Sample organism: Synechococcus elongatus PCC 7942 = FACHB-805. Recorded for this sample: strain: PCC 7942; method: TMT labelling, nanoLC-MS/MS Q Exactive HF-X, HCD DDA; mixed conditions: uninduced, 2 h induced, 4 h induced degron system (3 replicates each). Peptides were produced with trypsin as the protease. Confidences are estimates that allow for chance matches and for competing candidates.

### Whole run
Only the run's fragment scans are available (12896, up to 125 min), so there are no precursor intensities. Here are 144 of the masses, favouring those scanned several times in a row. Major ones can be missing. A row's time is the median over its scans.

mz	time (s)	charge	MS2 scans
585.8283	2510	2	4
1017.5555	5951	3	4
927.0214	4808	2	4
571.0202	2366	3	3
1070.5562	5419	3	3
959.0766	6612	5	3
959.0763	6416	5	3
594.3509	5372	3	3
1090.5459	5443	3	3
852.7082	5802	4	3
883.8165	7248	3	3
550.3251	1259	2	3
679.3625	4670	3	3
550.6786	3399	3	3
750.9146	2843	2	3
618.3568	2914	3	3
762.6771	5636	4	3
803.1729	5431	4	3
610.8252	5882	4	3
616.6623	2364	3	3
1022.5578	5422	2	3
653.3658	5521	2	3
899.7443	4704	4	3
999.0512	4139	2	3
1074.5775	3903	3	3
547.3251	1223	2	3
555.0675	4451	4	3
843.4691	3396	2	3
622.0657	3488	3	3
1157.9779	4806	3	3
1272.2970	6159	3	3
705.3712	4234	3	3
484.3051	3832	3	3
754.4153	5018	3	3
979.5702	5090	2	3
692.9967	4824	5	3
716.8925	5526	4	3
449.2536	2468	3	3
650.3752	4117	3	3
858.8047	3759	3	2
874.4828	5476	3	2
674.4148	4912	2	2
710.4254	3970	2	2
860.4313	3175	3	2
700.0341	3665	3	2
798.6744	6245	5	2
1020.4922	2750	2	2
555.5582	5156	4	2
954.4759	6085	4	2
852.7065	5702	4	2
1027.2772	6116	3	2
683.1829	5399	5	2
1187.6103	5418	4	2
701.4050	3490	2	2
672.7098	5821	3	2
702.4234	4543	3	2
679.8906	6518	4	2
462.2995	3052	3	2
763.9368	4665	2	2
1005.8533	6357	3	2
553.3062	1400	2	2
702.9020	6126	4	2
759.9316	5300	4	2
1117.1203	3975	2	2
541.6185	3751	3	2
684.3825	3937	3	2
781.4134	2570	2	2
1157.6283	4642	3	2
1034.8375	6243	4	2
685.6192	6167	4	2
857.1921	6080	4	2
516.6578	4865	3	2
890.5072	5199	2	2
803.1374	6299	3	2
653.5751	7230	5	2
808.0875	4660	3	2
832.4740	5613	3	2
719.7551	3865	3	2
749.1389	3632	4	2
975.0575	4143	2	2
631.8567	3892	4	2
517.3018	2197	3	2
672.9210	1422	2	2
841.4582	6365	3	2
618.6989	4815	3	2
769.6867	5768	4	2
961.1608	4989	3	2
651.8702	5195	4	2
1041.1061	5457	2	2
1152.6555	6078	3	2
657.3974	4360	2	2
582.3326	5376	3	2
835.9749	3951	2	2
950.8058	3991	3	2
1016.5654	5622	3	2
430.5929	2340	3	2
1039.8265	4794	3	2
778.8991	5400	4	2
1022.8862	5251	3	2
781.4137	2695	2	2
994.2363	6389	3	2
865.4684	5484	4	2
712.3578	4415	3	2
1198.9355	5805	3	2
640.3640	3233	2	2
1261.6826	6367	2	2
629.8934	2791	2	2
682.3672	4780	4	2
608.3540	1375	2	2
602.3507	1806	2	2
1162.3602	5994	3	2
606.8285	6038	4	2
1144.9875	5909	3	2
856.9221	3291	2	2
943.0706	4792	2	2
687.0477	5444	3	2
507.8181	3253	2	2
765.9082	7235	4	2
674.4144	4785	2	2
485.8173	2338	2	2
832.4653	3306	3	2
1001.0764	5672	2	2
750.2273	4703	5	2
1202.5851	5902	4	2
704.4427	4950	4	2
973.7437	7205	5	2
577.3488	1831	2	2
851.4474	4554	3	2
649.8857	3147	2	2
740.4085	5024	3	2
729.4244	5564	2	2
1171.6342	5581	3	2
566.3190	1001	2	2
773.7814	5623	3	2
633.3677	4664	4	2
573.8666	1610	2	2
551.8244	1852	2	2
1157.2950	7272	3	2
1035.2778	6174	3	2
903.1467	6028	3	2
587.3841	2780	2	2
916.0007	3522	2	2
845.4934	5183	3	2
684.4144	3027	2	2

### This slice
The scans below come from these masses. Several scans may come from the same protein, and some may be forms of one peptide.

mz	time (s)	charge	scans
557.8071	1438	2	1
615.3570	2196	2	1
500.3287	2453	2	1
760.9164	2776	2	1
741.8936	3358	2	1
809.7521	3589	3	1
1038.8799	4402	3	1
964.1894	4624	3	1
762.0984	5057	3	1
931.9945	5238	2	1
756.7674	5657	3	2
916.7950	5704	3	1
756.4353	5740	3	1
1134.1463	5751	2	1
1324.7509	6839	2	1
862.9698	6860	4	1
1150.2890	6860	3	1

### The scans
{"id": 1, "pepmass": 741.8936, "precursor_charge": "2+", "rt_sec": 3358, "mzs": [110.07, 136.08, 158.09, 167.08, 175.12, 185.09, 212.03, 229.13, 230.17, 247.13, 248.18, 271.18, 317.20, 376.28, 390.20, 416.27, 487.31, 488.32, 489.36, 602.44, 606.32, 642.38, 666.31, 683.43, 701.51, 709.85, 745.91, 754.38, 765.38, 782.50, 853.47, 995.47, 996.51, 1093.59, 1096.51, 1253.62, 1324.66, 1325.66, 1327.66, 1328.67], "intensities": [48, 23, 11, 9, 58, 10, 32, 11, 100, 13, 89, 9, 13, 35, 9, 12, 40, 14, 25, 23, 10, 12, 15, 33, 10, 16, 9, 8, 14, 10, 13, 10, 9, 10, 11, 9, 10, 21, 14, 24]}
ID: [+229.1629]-C[+57.0215]FEVTETVIR, 0.99
Ion assignments:
158.09  y1-NH3
175.12  y1
230.17  intact tag
271.18  y2-NH3
390.20  b1
488.32  y4
666.31  b3
765.38  b4
995.47  b6
1093.59  y9
1096.51  b7

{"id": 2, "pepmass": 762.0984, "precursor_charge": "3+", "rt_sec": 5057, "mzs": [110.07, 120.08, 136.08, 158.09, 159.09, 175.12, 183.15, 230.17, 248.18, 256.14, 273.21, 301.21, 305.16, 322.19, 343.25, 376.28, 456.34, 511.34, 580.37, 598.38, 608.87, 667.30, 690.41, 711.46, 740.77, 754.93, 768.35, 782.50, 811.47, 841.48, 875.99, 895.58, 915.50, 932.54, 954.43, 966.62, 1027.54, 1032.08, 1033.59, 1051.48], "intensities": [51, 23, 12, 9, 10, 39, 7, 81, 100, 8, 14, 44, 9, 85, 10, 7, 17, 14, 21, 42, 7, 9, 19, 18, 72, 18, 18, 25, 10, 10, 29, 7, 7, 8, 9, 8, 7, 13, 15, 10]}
ID: [+229.1629]-LLPLREELADELEIVM[+15.9949]R, 0.99
Ion assignments:
158.09  y1-NH3
175.12  y1
230.17  intact tag
343.25  b1
456.34  b2
690.41  b10++
740.77  p-CH4SO+++
754.93  b11++
811.47  b12++
841.48  y7-CH4SO
875.99  b13++
932.54  b14++
1027.54  y9-CH4SO

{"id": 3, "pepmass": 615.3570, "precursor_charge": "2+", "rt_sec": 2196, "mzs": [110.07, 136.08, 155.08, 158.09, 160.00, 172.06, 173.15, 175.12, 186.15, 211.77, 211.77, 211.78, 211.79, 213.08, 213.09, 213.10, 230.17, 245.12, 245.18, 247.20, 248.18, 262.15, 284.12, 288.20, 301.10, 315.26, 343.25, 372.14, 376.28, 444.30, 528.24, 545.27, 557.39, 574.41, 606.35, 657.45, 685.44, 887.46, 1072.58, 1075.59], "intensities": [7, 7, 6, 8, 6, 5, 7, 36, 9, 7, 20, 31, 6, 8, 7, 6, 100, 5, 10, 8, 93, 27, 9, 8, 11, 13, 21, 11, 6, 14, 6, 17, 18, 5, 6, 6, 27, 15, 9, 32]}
ID: [+229.1629]-LTLQPGESR, 0.99
Ion assignments:
158.09  y1-NH3
175.12  y1
230.17  intact tag
245.12  y2-NH3
262.15  y2
284.12  internal PGE
315.26  a1
343.25  b1
444.30  b2
528.24  y5-NH3
545.27  y5
557.39  b3
606.35  p-H2O++
657.45  a4
685.44  b4
887.46  y8

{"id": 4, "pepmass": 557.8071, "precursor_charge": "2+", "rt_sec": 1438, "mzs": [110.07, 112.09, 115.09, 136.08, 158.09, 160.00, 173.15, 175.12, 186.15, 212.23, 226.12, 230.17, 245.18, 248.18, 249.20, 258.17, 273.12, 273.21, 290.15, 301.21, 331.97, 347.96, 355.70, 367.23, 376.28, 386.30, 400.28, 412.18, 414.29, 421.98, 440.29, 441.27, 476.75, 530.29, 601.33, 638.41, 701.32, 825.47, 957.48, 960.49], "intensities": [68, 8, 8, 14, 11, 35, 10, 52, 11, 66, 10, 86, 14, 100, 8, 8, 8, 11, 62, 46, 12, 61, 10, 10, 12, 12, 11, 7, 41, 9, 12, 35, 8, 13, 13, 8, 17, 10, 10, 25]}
ID: [+229.1629]-AIPQADDR, 0.99
Ion assignments:
112.09  imm. R-NH3
158.09  y1-NH3
175.12  y1
230.17  intact tag
273.12  y2-NH3
273.21  a1
290.15  y2
301.21  b1
386.30  a2
412.18  internal PQAD
414.29  b2
701.32  y6
825.47  b6

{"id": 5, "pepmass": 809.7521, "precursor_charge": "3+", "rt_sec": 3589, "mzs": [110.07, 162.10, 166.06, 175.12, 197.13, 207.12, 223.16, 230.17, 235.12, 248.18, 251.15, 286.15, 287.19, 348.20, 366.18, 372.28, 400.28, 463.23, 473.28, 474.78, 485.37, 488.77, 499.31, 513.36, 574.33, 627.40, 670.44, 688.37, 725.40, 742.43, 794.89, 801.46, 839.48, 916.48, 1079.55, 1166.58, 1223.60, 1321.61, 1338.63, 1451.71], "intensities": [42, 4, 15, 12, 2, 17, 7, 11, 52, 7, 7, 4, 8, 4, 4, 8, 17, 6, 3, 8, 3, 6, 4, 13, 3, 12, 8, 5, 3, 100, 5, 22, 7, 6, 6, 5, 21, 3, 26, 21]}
ID: [+229.1629]-GLINDPHLDGSYDINTGIQR, 0.99
Ion assignments:
110.07  imm. H
175.12  y1
207.12  internal PH-CO
223.16  internal HL-CO
230.17  intact tag
235.12  internal PH
251.15  internal HL
286.15  y2-NH3
287.19  b1
348.20  internal PHL
366.18  internal HLD
372.28  a2
400.28  b2
463.23  internal DPHL
473.28  y4
485.37  a3
488.77  b7++
513.36  b3
574.33  y5
627.40  b4
688.37  y6
725.40  b5-NH3
742.43  b5
794.89  y14++
801.46  y7
839.48  b6
916.48  y8
1079.55  y9
1166.58  y10
1223.60  y11
1321.61  y12-NH3
1338.63  y12
1451.71  y13

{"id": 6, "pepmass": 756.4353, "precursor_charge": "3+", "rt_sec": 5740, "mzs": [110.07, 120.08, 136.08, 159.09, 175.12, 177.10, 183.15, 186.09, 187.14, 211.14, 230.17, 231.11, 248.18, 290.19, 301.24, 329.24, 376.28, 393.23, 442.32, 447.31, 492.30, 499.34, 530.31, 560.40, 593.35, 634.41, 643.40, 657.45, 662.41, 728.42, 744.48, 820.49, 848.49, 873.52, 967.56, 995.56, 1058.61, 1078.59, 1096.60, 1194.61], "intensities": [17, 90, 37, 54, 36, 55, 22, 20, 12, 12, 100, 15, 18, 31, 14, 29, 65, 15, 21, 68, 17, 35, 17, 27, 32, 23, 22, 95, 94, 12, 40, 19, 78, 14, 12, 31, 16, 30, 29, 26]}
ID: [+229.1629]-VIGYWFTIGQESPLAK[+229.1629], 0.99
Ion assignments:
120.08  imm. F
136.08  imm. Y
159.09  imm. W
183.15  internal PL-CO
186.09  internal GQ
211.14  internal PL
230.17  intact tag
301.24  a1
329.24  b1
376.28  y1
442.32  b2
447.31  y2
499.34  b3
560.40  y3
634.41  a4
657.45  y4
662.41  b4
744.48  y5
820.49  a5
848.49  b5
873.52  y6
967.56  a6
995.56  b6
1058.61  y8
1078.59  b7-H2O
1096.60  b7

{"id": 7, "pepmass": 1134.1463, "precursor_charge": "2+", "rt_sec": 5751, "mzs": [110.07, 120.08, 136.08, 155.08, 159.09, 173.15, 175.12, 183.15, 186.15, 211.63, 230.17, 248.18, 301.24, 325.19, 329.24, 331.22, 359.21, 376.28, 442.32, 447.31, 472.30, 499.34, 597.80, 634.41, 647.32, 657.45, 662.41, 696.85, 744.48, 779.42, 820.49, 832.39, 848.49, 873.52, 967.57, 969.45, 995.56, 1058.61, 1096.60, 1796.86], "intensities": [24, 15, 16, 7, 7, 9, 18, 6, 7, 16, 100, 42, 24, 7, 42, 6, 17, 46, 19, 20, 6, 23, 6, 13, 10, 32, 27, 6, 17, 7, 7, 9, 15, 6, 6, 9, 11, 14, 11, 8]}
The same neutral mass as scan 6, in a different charge state and at about the same time. Recurring here: that scan's b6, b7, y1, y2, y4, y5, y6 and y8.
ID: [+229.1629]-VIGYWFTIGQESPLAK[+229.1629], 0.99
Ion assignments:
120.08  imm. F
136.08  imm. Y
159.09  imm. W
230.17  intact tag
301.24  a1
329.24  b1
376.28  y1
442.32  b2
447.31  y2
499.34  b3
634.41  a4
657.45  y4
662.41  b4
744.48  y5
820.49  a5
848.49  b5
873.52  y6
967.57  a6
995.56  b6
1058.61  y8
1096.60  b7

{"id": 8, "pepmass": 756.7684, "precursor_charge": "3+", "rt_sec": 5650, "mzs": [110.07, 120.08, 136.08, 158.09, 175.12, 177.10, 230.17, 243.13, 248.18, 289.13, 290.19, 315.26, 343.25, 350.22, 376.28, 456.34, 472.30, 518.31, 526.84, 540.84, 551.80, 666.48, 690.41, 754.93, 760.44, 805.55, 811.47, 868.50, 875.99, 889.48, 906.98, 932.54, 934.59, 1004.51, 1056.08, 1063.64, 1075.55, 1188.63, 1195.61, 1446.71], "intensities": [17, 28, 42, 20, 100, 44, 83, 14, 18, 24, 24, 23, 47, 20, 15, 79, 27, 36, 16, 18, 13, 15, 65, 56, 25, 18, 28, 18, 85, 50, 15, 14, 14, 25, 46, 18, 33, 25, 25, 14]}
Compared with scan 2, the neutral mass is about 15.99 Da lighter. The peaks in common include scan 2's b1, b2, b10++, b11++, b12++, b13++, b14++ and y1.
ID: [+229.1629]-LLPLREELADELEIVMR, 0.99
Ion assignments:
158.09  y1-NH3
175.12  y1
230.17  intact tag
243.13  internal EL
289.13  y2-NH3
315.26  a1
343.25  b1
456.34  b2
518.31  y4
540.84  b7++
666.48  b4
690.41  b10++
754.93  b11++
760.44  y6
805.55  b5-NH3
811.47  b12++
875.99  b13++
889.48  y7
906.98  y15++
932.54  b14++
934.59  b6-NH3
1004.51  y8
1063.64  b7-NH3
1075.55  y9
1188.63  y10
1446.71  y12

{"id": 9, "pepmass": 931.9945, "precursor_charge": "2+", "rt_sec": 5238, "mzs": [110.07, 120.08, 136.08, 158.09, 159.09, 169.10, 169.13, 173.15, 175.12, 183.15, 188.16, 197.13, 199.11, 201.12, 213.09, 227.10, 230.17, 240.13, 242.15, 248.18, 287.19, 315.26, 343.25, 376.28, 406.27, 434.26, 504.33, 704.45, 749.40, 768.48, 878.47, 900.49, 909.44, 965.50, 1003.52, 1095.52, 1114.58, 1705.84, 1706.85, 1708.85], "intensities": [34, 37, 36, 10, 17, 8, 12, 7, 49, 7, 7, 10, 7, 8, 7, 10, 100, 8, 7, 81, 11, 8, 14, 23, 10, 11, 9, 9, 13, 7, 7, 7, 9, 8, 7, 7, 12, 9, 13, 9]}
ID: [+229.1629]-GFLSDC[+57.0215]WPAAVAALR, 0.90
Ion assignments:
120.08  imm. F
158.09  y1-NH3
159.09  imm. W
175.12  y1
230.17  intact tag
240.13  internal PAA
242.15  internal AAV
287.19  b1
406.27  a2
434.26  b2
749.40  b5
768.48  y8
909.44  b6
1095.52  b7
1114.58  y10

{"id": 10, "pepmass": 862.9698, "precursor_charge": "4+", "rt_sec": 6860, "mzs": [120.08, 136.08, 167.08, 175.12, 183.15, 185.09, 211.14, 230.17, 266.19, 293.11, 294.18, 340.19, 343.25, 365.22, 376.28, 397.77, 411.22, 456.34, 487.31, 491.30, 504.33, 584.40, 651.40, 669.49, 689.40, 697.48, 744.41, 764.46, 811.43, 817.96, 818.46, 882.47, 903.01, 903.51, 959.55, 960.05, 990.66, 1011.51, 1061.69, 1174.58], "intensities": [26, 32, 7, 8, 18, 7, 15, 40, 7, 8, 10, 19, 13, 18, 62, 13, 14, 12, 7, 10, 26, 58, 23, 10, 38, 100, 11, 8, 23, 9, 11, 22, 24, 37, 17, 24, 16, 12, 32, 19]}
ID: [+229.1629]-LLQLPPVAPLEAAQSTADMVYEAC[+57.0215]FQK[+229.1629], 0.90
Ion assignments:
120.08  imm. F
136.08  imm. Y
183.15  internal LP-CO
211.14  internal LP
230.17  intact tag
293.11  internal YE
294.18  internal PPV
340.19  internal PLE
343.25  b1
365.22  internal PPVA
376.28  y1
411.22  internal APLE
456.34  b2
487.31  y2-NH3
504.33  y2
584.40  b3
651.40  y3
669.49  a4
697.48  b4
811.43  y4
882.47  y5
990.66  b7
1011.51  y6
1061.69  b8
1174.58  y7

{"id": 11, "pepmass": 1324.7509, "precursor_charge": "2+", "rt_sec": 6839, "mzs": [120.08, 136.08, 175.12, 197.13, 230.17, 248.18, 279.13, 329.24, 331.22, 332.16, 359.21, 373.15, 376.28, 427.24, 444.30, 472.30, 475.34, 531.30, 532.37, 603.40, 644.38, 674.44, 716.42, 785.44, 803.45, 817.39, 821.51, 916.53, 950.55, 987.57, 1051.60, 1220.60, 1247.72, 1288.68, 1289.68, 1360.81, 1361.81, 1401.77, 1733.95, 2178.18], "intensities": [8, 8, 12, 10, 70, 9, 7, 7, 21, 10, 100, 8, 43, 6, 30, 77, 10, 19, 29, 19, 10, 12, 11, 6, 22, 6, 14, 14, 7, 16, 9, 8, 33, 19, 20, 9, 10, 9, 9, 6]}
ID: [+229.1629]-EIPFSIAWDLPVTEFAAGVK[+229.1629], 0.99
Ion assignments:
120.08  imm. F
197.13  internal PV
230.17  intact tag
331.22  a1
332.16  internal PFS
359.21  b1
373.15  internal AWD
376.28  y1
444.30  a2
472.30  b2
475.34  y2
532.37  y3
603.40  y4
674.44  y5
716.42  b4
785.44  b5-H2O
803.45  b5
821.51  y6
916.53  b6
950.55  y7
987.57  b7
1051.60  y8
1247.72  y10
1288.68  b9
1289.68  b9 M+1
1360.81  y11
1361.81  y11 M+1
1401.77  b10

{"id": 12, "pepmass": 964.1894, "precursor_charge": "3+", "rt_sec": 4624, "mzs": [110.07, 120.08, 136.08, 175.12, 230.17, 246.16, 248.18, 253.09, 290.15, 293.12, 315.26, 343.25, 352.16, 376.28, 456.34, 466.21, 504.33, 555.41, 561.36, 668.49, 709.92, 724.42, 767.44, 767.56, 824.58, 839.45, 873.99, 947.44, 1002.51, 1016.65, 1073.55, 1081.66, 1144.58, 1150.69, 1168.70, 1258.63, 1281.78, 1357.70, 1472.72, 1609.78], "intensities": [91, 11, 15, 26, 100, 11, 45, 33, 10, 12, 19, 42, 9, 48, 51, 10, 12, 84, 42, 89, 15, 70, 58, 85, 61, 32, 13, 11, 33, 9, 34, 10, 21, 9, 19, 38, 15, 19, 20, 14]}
ID: [+229.1629]-LLVIVGPC[+57.0215]SIHDVNAAYDYGQK[+229.1629], 0.99
Ion assignments:
110.07  imm. H
136.08  imm. Y
230.17  intact tag
253.09  internal HD
315.26  a1
343.25  b1
352.16  internal HDV
376.28  y1
456.34  b2
466.21  internal HDVN
504.33  y2
555.41  b3
561.36  y3
668.49  b4
709.92  b11++
724.42  y4
767.44  b12++
767.56  b5
824.58  b6
839.45  y5
873.99  b14++
1002.51  y6
1073.55  y7
1081.66  b8
1144.58  y8
1150.69  b9-H2O
1168.70  b9
1258.63  y9
1281.78  b10
1357.70  y10
1472.72  y11
1609.78  y12

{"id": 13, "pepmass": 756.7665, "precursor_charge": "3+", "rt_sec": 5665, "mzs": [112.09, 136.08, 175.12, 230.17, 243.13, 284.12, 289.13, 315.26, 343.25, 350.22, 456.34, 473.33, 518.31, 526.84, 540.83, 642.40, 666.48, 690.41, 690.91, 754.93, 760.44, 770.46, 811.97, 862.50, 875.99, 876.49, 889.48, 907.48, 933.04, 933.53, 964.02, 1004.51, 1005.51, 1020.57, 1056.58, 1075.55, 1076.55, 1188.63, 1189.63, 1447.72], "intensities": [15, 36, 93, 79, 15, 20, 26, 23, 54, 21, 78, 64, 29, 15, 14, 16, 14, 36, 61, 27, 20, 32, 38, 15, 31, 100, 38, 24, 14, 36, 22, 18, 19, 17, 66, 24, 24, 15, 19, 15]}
Same precursor as scan 8 and at about the same time. The peaks in common include scan 8's b13++, y1, y4, y6, y7, y8, y9 and y10.
ID: [+229.1629]-LLPLREELADELEIVMR, 0.99
Ion assignments:
112.09  imm. R-NH3
175.12  y1
230.17  intact tag
243.13  internal EL
289.13  y2-NH3
315.26  a1
343.25  b1
456.34  b2
518.31  y4
540.83  b7++
666.48  b4
690.41  b10++
754.93  b11++
760.44  y6
875.99  b13++
889.48  y7
1004.51  y8
1005.51  y8 M+1
1075.55  y9
1076.55  y9 M+1
1188.63  y10
1189.63  y10 M+1

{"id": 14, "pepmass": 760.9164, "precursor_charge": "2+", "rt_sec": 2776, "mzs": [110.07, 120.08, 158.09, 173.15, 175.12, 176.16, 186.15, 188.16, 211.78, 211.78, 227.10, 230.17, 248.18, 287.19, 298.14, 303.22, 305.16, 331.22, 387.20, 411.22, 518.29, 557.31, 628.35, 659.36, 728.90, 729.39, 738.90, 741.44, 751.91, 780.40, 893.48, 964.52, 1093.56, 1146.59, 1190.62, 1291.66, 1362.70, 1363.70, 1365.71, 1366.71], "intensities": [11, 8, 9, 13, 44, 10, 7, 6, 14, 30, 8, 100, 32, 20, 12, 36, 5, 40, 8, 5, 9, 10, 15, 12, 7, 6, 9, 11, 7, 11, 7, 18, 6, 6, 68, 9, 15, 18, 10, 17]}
ID: [+229.1629]-TPEAITANATFR, 0.99
Ion assignments:
120.08  imm. F
158.09  y1-NH3
175.12  y1
227.10  internal PE
230.17  intact tag
298.14  internal PEA
303.22  a1
305.16  y2-NH3
331.22  b1
411.22  internal PEAI
557.31  b3
628.35  b4
741.44  b5
751.91  p-H2O++
780.40  y7
893.48  y8
964.52  y9
1093.56  y10
1190.62  y11

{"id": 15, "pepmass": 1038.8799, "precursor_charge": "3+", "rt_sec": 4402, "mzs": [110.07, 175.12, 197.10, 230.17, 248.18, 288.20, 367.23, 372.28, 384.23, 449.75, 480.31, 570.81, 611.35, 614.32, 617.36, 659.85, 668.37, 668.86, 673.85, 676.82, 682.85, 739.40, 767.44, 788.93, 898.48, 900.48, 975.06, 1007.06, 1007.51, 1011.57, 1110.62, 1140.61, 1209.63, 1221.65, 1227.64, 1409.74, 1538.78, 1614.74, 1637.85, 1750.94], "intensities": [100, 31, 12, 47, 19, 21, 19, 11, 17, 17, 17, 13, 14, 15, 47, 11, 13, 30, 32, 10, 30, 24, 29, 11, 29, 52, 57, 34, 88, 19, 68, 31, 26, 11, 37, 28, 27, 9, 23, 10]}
ID: [+229.1629]-HLMGVMIESHLVEGNQPIPADLSELR, 0.99
Ion assignments:
110.07  imm. H
175.12  y1
230.17  intact tag
288.20  y2
367.23  b1
384.23  b5++
449.75  b6++
480.31  b2
570.81  b8++
611.35  b3
614.32  b9++
617.36  y5
668.37  b4
673.85  b10-H2O++
682.85  b10++
739.40  b11++
767.44  b5
788.93  b12++
898.48  b6
900.48  y8
1011.57  b7
1110.62  y10
1140.61  b8
1209.63  b9-H2O
1221.65  y11-NH3
1227.64  b9
1409.74  y13
1538.78  y14
1637.85  y15
1750.94  y16

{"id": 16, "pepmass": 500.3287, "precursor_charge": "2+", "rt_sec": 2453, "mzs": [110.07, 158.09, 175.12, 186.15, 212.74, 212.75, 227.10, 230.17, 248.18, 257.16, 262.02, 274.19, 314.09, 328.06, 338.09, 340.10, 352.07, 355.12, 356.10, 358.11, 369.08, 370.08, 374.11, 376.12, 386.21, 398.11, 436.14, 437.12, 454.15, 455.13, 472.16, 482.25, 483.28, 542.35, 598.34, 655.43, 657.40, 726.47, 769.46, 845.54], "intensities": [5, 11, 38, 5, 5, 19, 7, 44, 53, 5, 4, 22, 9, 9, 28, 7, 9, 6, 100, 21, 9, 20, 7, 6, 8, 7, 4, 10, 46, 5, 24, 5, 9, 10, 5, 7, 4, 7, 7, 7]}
ID: [+229.1629]-LAGAIAVR, 0.99
Ion assignments:
158.09  y1-NH3
175.12  y1
230.17  intact tag
257.16  y2-NH3
274.19  y2
542.35  b4
655.43  b5
657.40  y7
726.47  b6

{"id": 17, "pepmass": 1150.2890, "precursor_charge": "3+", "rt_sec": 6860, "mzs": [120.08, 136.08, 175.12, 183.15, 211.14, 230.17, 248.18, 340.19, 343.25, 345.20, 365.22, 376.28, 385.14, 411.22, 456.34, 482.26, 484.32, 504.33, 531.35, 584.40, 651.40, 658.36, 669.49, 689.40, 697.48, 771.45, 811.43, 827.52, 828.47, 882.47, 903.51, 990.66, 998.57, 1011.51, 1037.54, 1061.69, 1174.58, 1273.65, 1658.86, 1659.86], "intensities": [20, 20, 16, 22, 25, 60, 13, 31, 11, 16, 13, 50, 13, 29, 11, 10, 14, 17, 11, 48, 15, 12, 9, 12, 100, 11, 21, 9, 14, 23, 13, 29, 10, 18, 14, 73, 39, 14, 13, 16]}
The same neutral mass as scan 10, in a different charge state and at about the same time. The peaks in common include that scan's b8, y1, y2, y3, y4, y5, y6 and y7.
ID: [+229.1629]-LLQLPPVAPLEAAQSTADMVYEAC[+57.0215]FQK[+229.1629], 0.99
Ion assignments:
120.08  imm. F
136.08  imm. Y
183.15  internal LP-CO
211.14  internal LP
230.17  intact tag
340.19  internal PLE
343.25  b1
365.22  internal PPVA
376.28  y1
411.22  internal APLE
456.34  b2
482.26  internal PLEAA
504.33  y2
584.40  b3
651.40  y3
669.49  a4
697.48  b4
811.43  y4
882.47  y5
990.66  b7
1011.51  y6
1061.69  b8
1174.58  y7
1273.65  y8

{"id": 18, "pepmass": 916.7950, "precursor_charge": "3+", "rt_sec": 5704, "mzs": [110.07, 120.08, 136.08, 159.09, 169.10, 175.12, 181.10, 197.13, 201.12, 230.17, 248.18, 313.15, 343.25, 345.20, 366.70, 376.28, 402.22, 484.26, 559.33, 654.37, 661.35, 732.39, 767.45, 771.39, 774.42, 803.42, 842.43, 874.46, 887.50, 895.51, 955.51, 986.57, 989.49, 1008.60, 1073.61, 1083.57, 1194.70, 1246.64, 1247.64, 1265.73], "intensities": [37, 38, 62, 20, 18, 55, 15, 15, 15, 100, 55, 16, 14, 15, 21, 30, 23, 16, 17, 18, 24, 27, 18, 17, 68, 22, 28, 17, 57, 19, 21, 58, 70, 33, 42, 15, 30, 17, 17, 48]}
ID: [+229.1629]-GPNYAAADIEEAAYQLASMGLHAR, 0.90
Ion assignments:
110.07  imm. H
136.08  imm. Y
175.12  y1
230.17  intact tag
661.35  b4
732.39  b5
771.39  y7
803.42  b6
842.43  y8
874.46  b7
955.51  y9
989.49  b8
1083.57  y10
1246.64  y11
1247.64  y11 M+1

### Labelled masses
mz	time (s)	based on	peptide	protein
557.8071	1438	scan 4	[+229.1629]-AIPQADDR	Bile acid beta-glucosidase (Q31PY5)
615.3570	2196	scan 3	[+229.1629]-LTLQPGESR	Bile acid beta-glucosidase (Q31PY5)
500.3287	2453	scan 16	[+229.1629]-LAGAIAVR	Bile acid beta-glucosidase (Q31PY5)
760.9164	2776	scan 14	[+229.1629]-TPEAITANATFR	Bile acid beta-glucosidase (Q31PY5)
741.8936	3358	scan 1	[+229.1629]-C[+57.0215]FEVTETVIR	Bile acid beta-glucosidase (Q31PY5)
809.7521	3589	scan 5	[+229.1629]-GLINDPHLDGSYDINTGIQR	Phospho-2-dehydro-3-deoxyheptonate aldolase (Q935X2)
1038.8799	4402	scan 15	[+229.1629]-HLMGVMIESHLVEGNQPIPADLSELR	Phospho-2-dehydro-3-deoxyheptonate aldolase (Q935X2)
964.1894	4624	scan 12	[+229.1629]-LLVIVGPC[+57.0215]SIHDVNAAYDYGQK[+229.1629]	Phospho-2-dehydro-3-deoxyheptonate aldolase (Q935X2)
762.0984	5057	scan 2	[+229.1629]-LLPLREELADELEIVM[+15.9949]R	Phospho-2-dehydro-3-deoxyheptonate aldolase (Q935X2)
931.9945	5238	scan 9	[+229.1629]-GFLSDC[+57.0215]WPAAVAALR	Bile acid beta-glucosidase (Q31PY5)
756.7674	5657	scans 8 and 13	[+229.1629]-LLPLREELADELEIVMR	Phospho-2-dehydro-3-deoxyheptonate aldolase (Q935X2)
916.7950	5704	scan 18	[+229.1629]-GPNYAAADIEEAAYQLASMGLHAR	Phospho-2-dehydro-3-deoxyheptonate aldolase (Q935X2)
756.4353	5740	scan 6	[+229.1629]-VIGYWFTIGQESPLAK[+229.1629]	Bile acid beta-glucosidase (Q31PY5)
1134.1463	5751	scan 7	[+229.1629]-VIGYWFTIGQESPLAK[+229.1629]	Bile acid beta-glucosidase (Q31PY5)
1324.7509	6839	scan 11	[+229.1629]-EIPFSIAWDLPVTEFAAGVK[+229.1629]	Bile acid beta-glucosidase (Q31PY5)
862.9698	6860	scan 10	[+229.1629]-LLQLPPVAPLEAAQSTADMVYEAC[+57.0215]FQK[+229.1629]	Bile acid beta-glucosidase (Q31PY5)
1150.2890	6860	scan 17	[+229.1629]-LLQLPPVAPLEAAQSTADMVYEAC[+57.0215]FQK[+229.1629]	Bile acid beta-glucosidase (Q31PY5)

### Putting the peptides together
- Scans 1, 3, 4, 6, 7, 9, 10, 11, 14, 16 and 17: 9 peptides of Bile acid beta-glucosidase (Synpcc7942_0854, Q31PY5). These scans cover residues 298-334, 457-464, 467-482, 539-553, 663-689, 739-748 and 759-770 of its 798 residues.
- Scans 2, 5, 8, 12, 13, 15 and 18: 5 peptides of Phospho-2-dehydro-3-deoxyheptonate aldolase (SEB0024, Q935X2). These scans cover residues 53-91, 105-124, 238-261 and 295-320 of its 354 residues.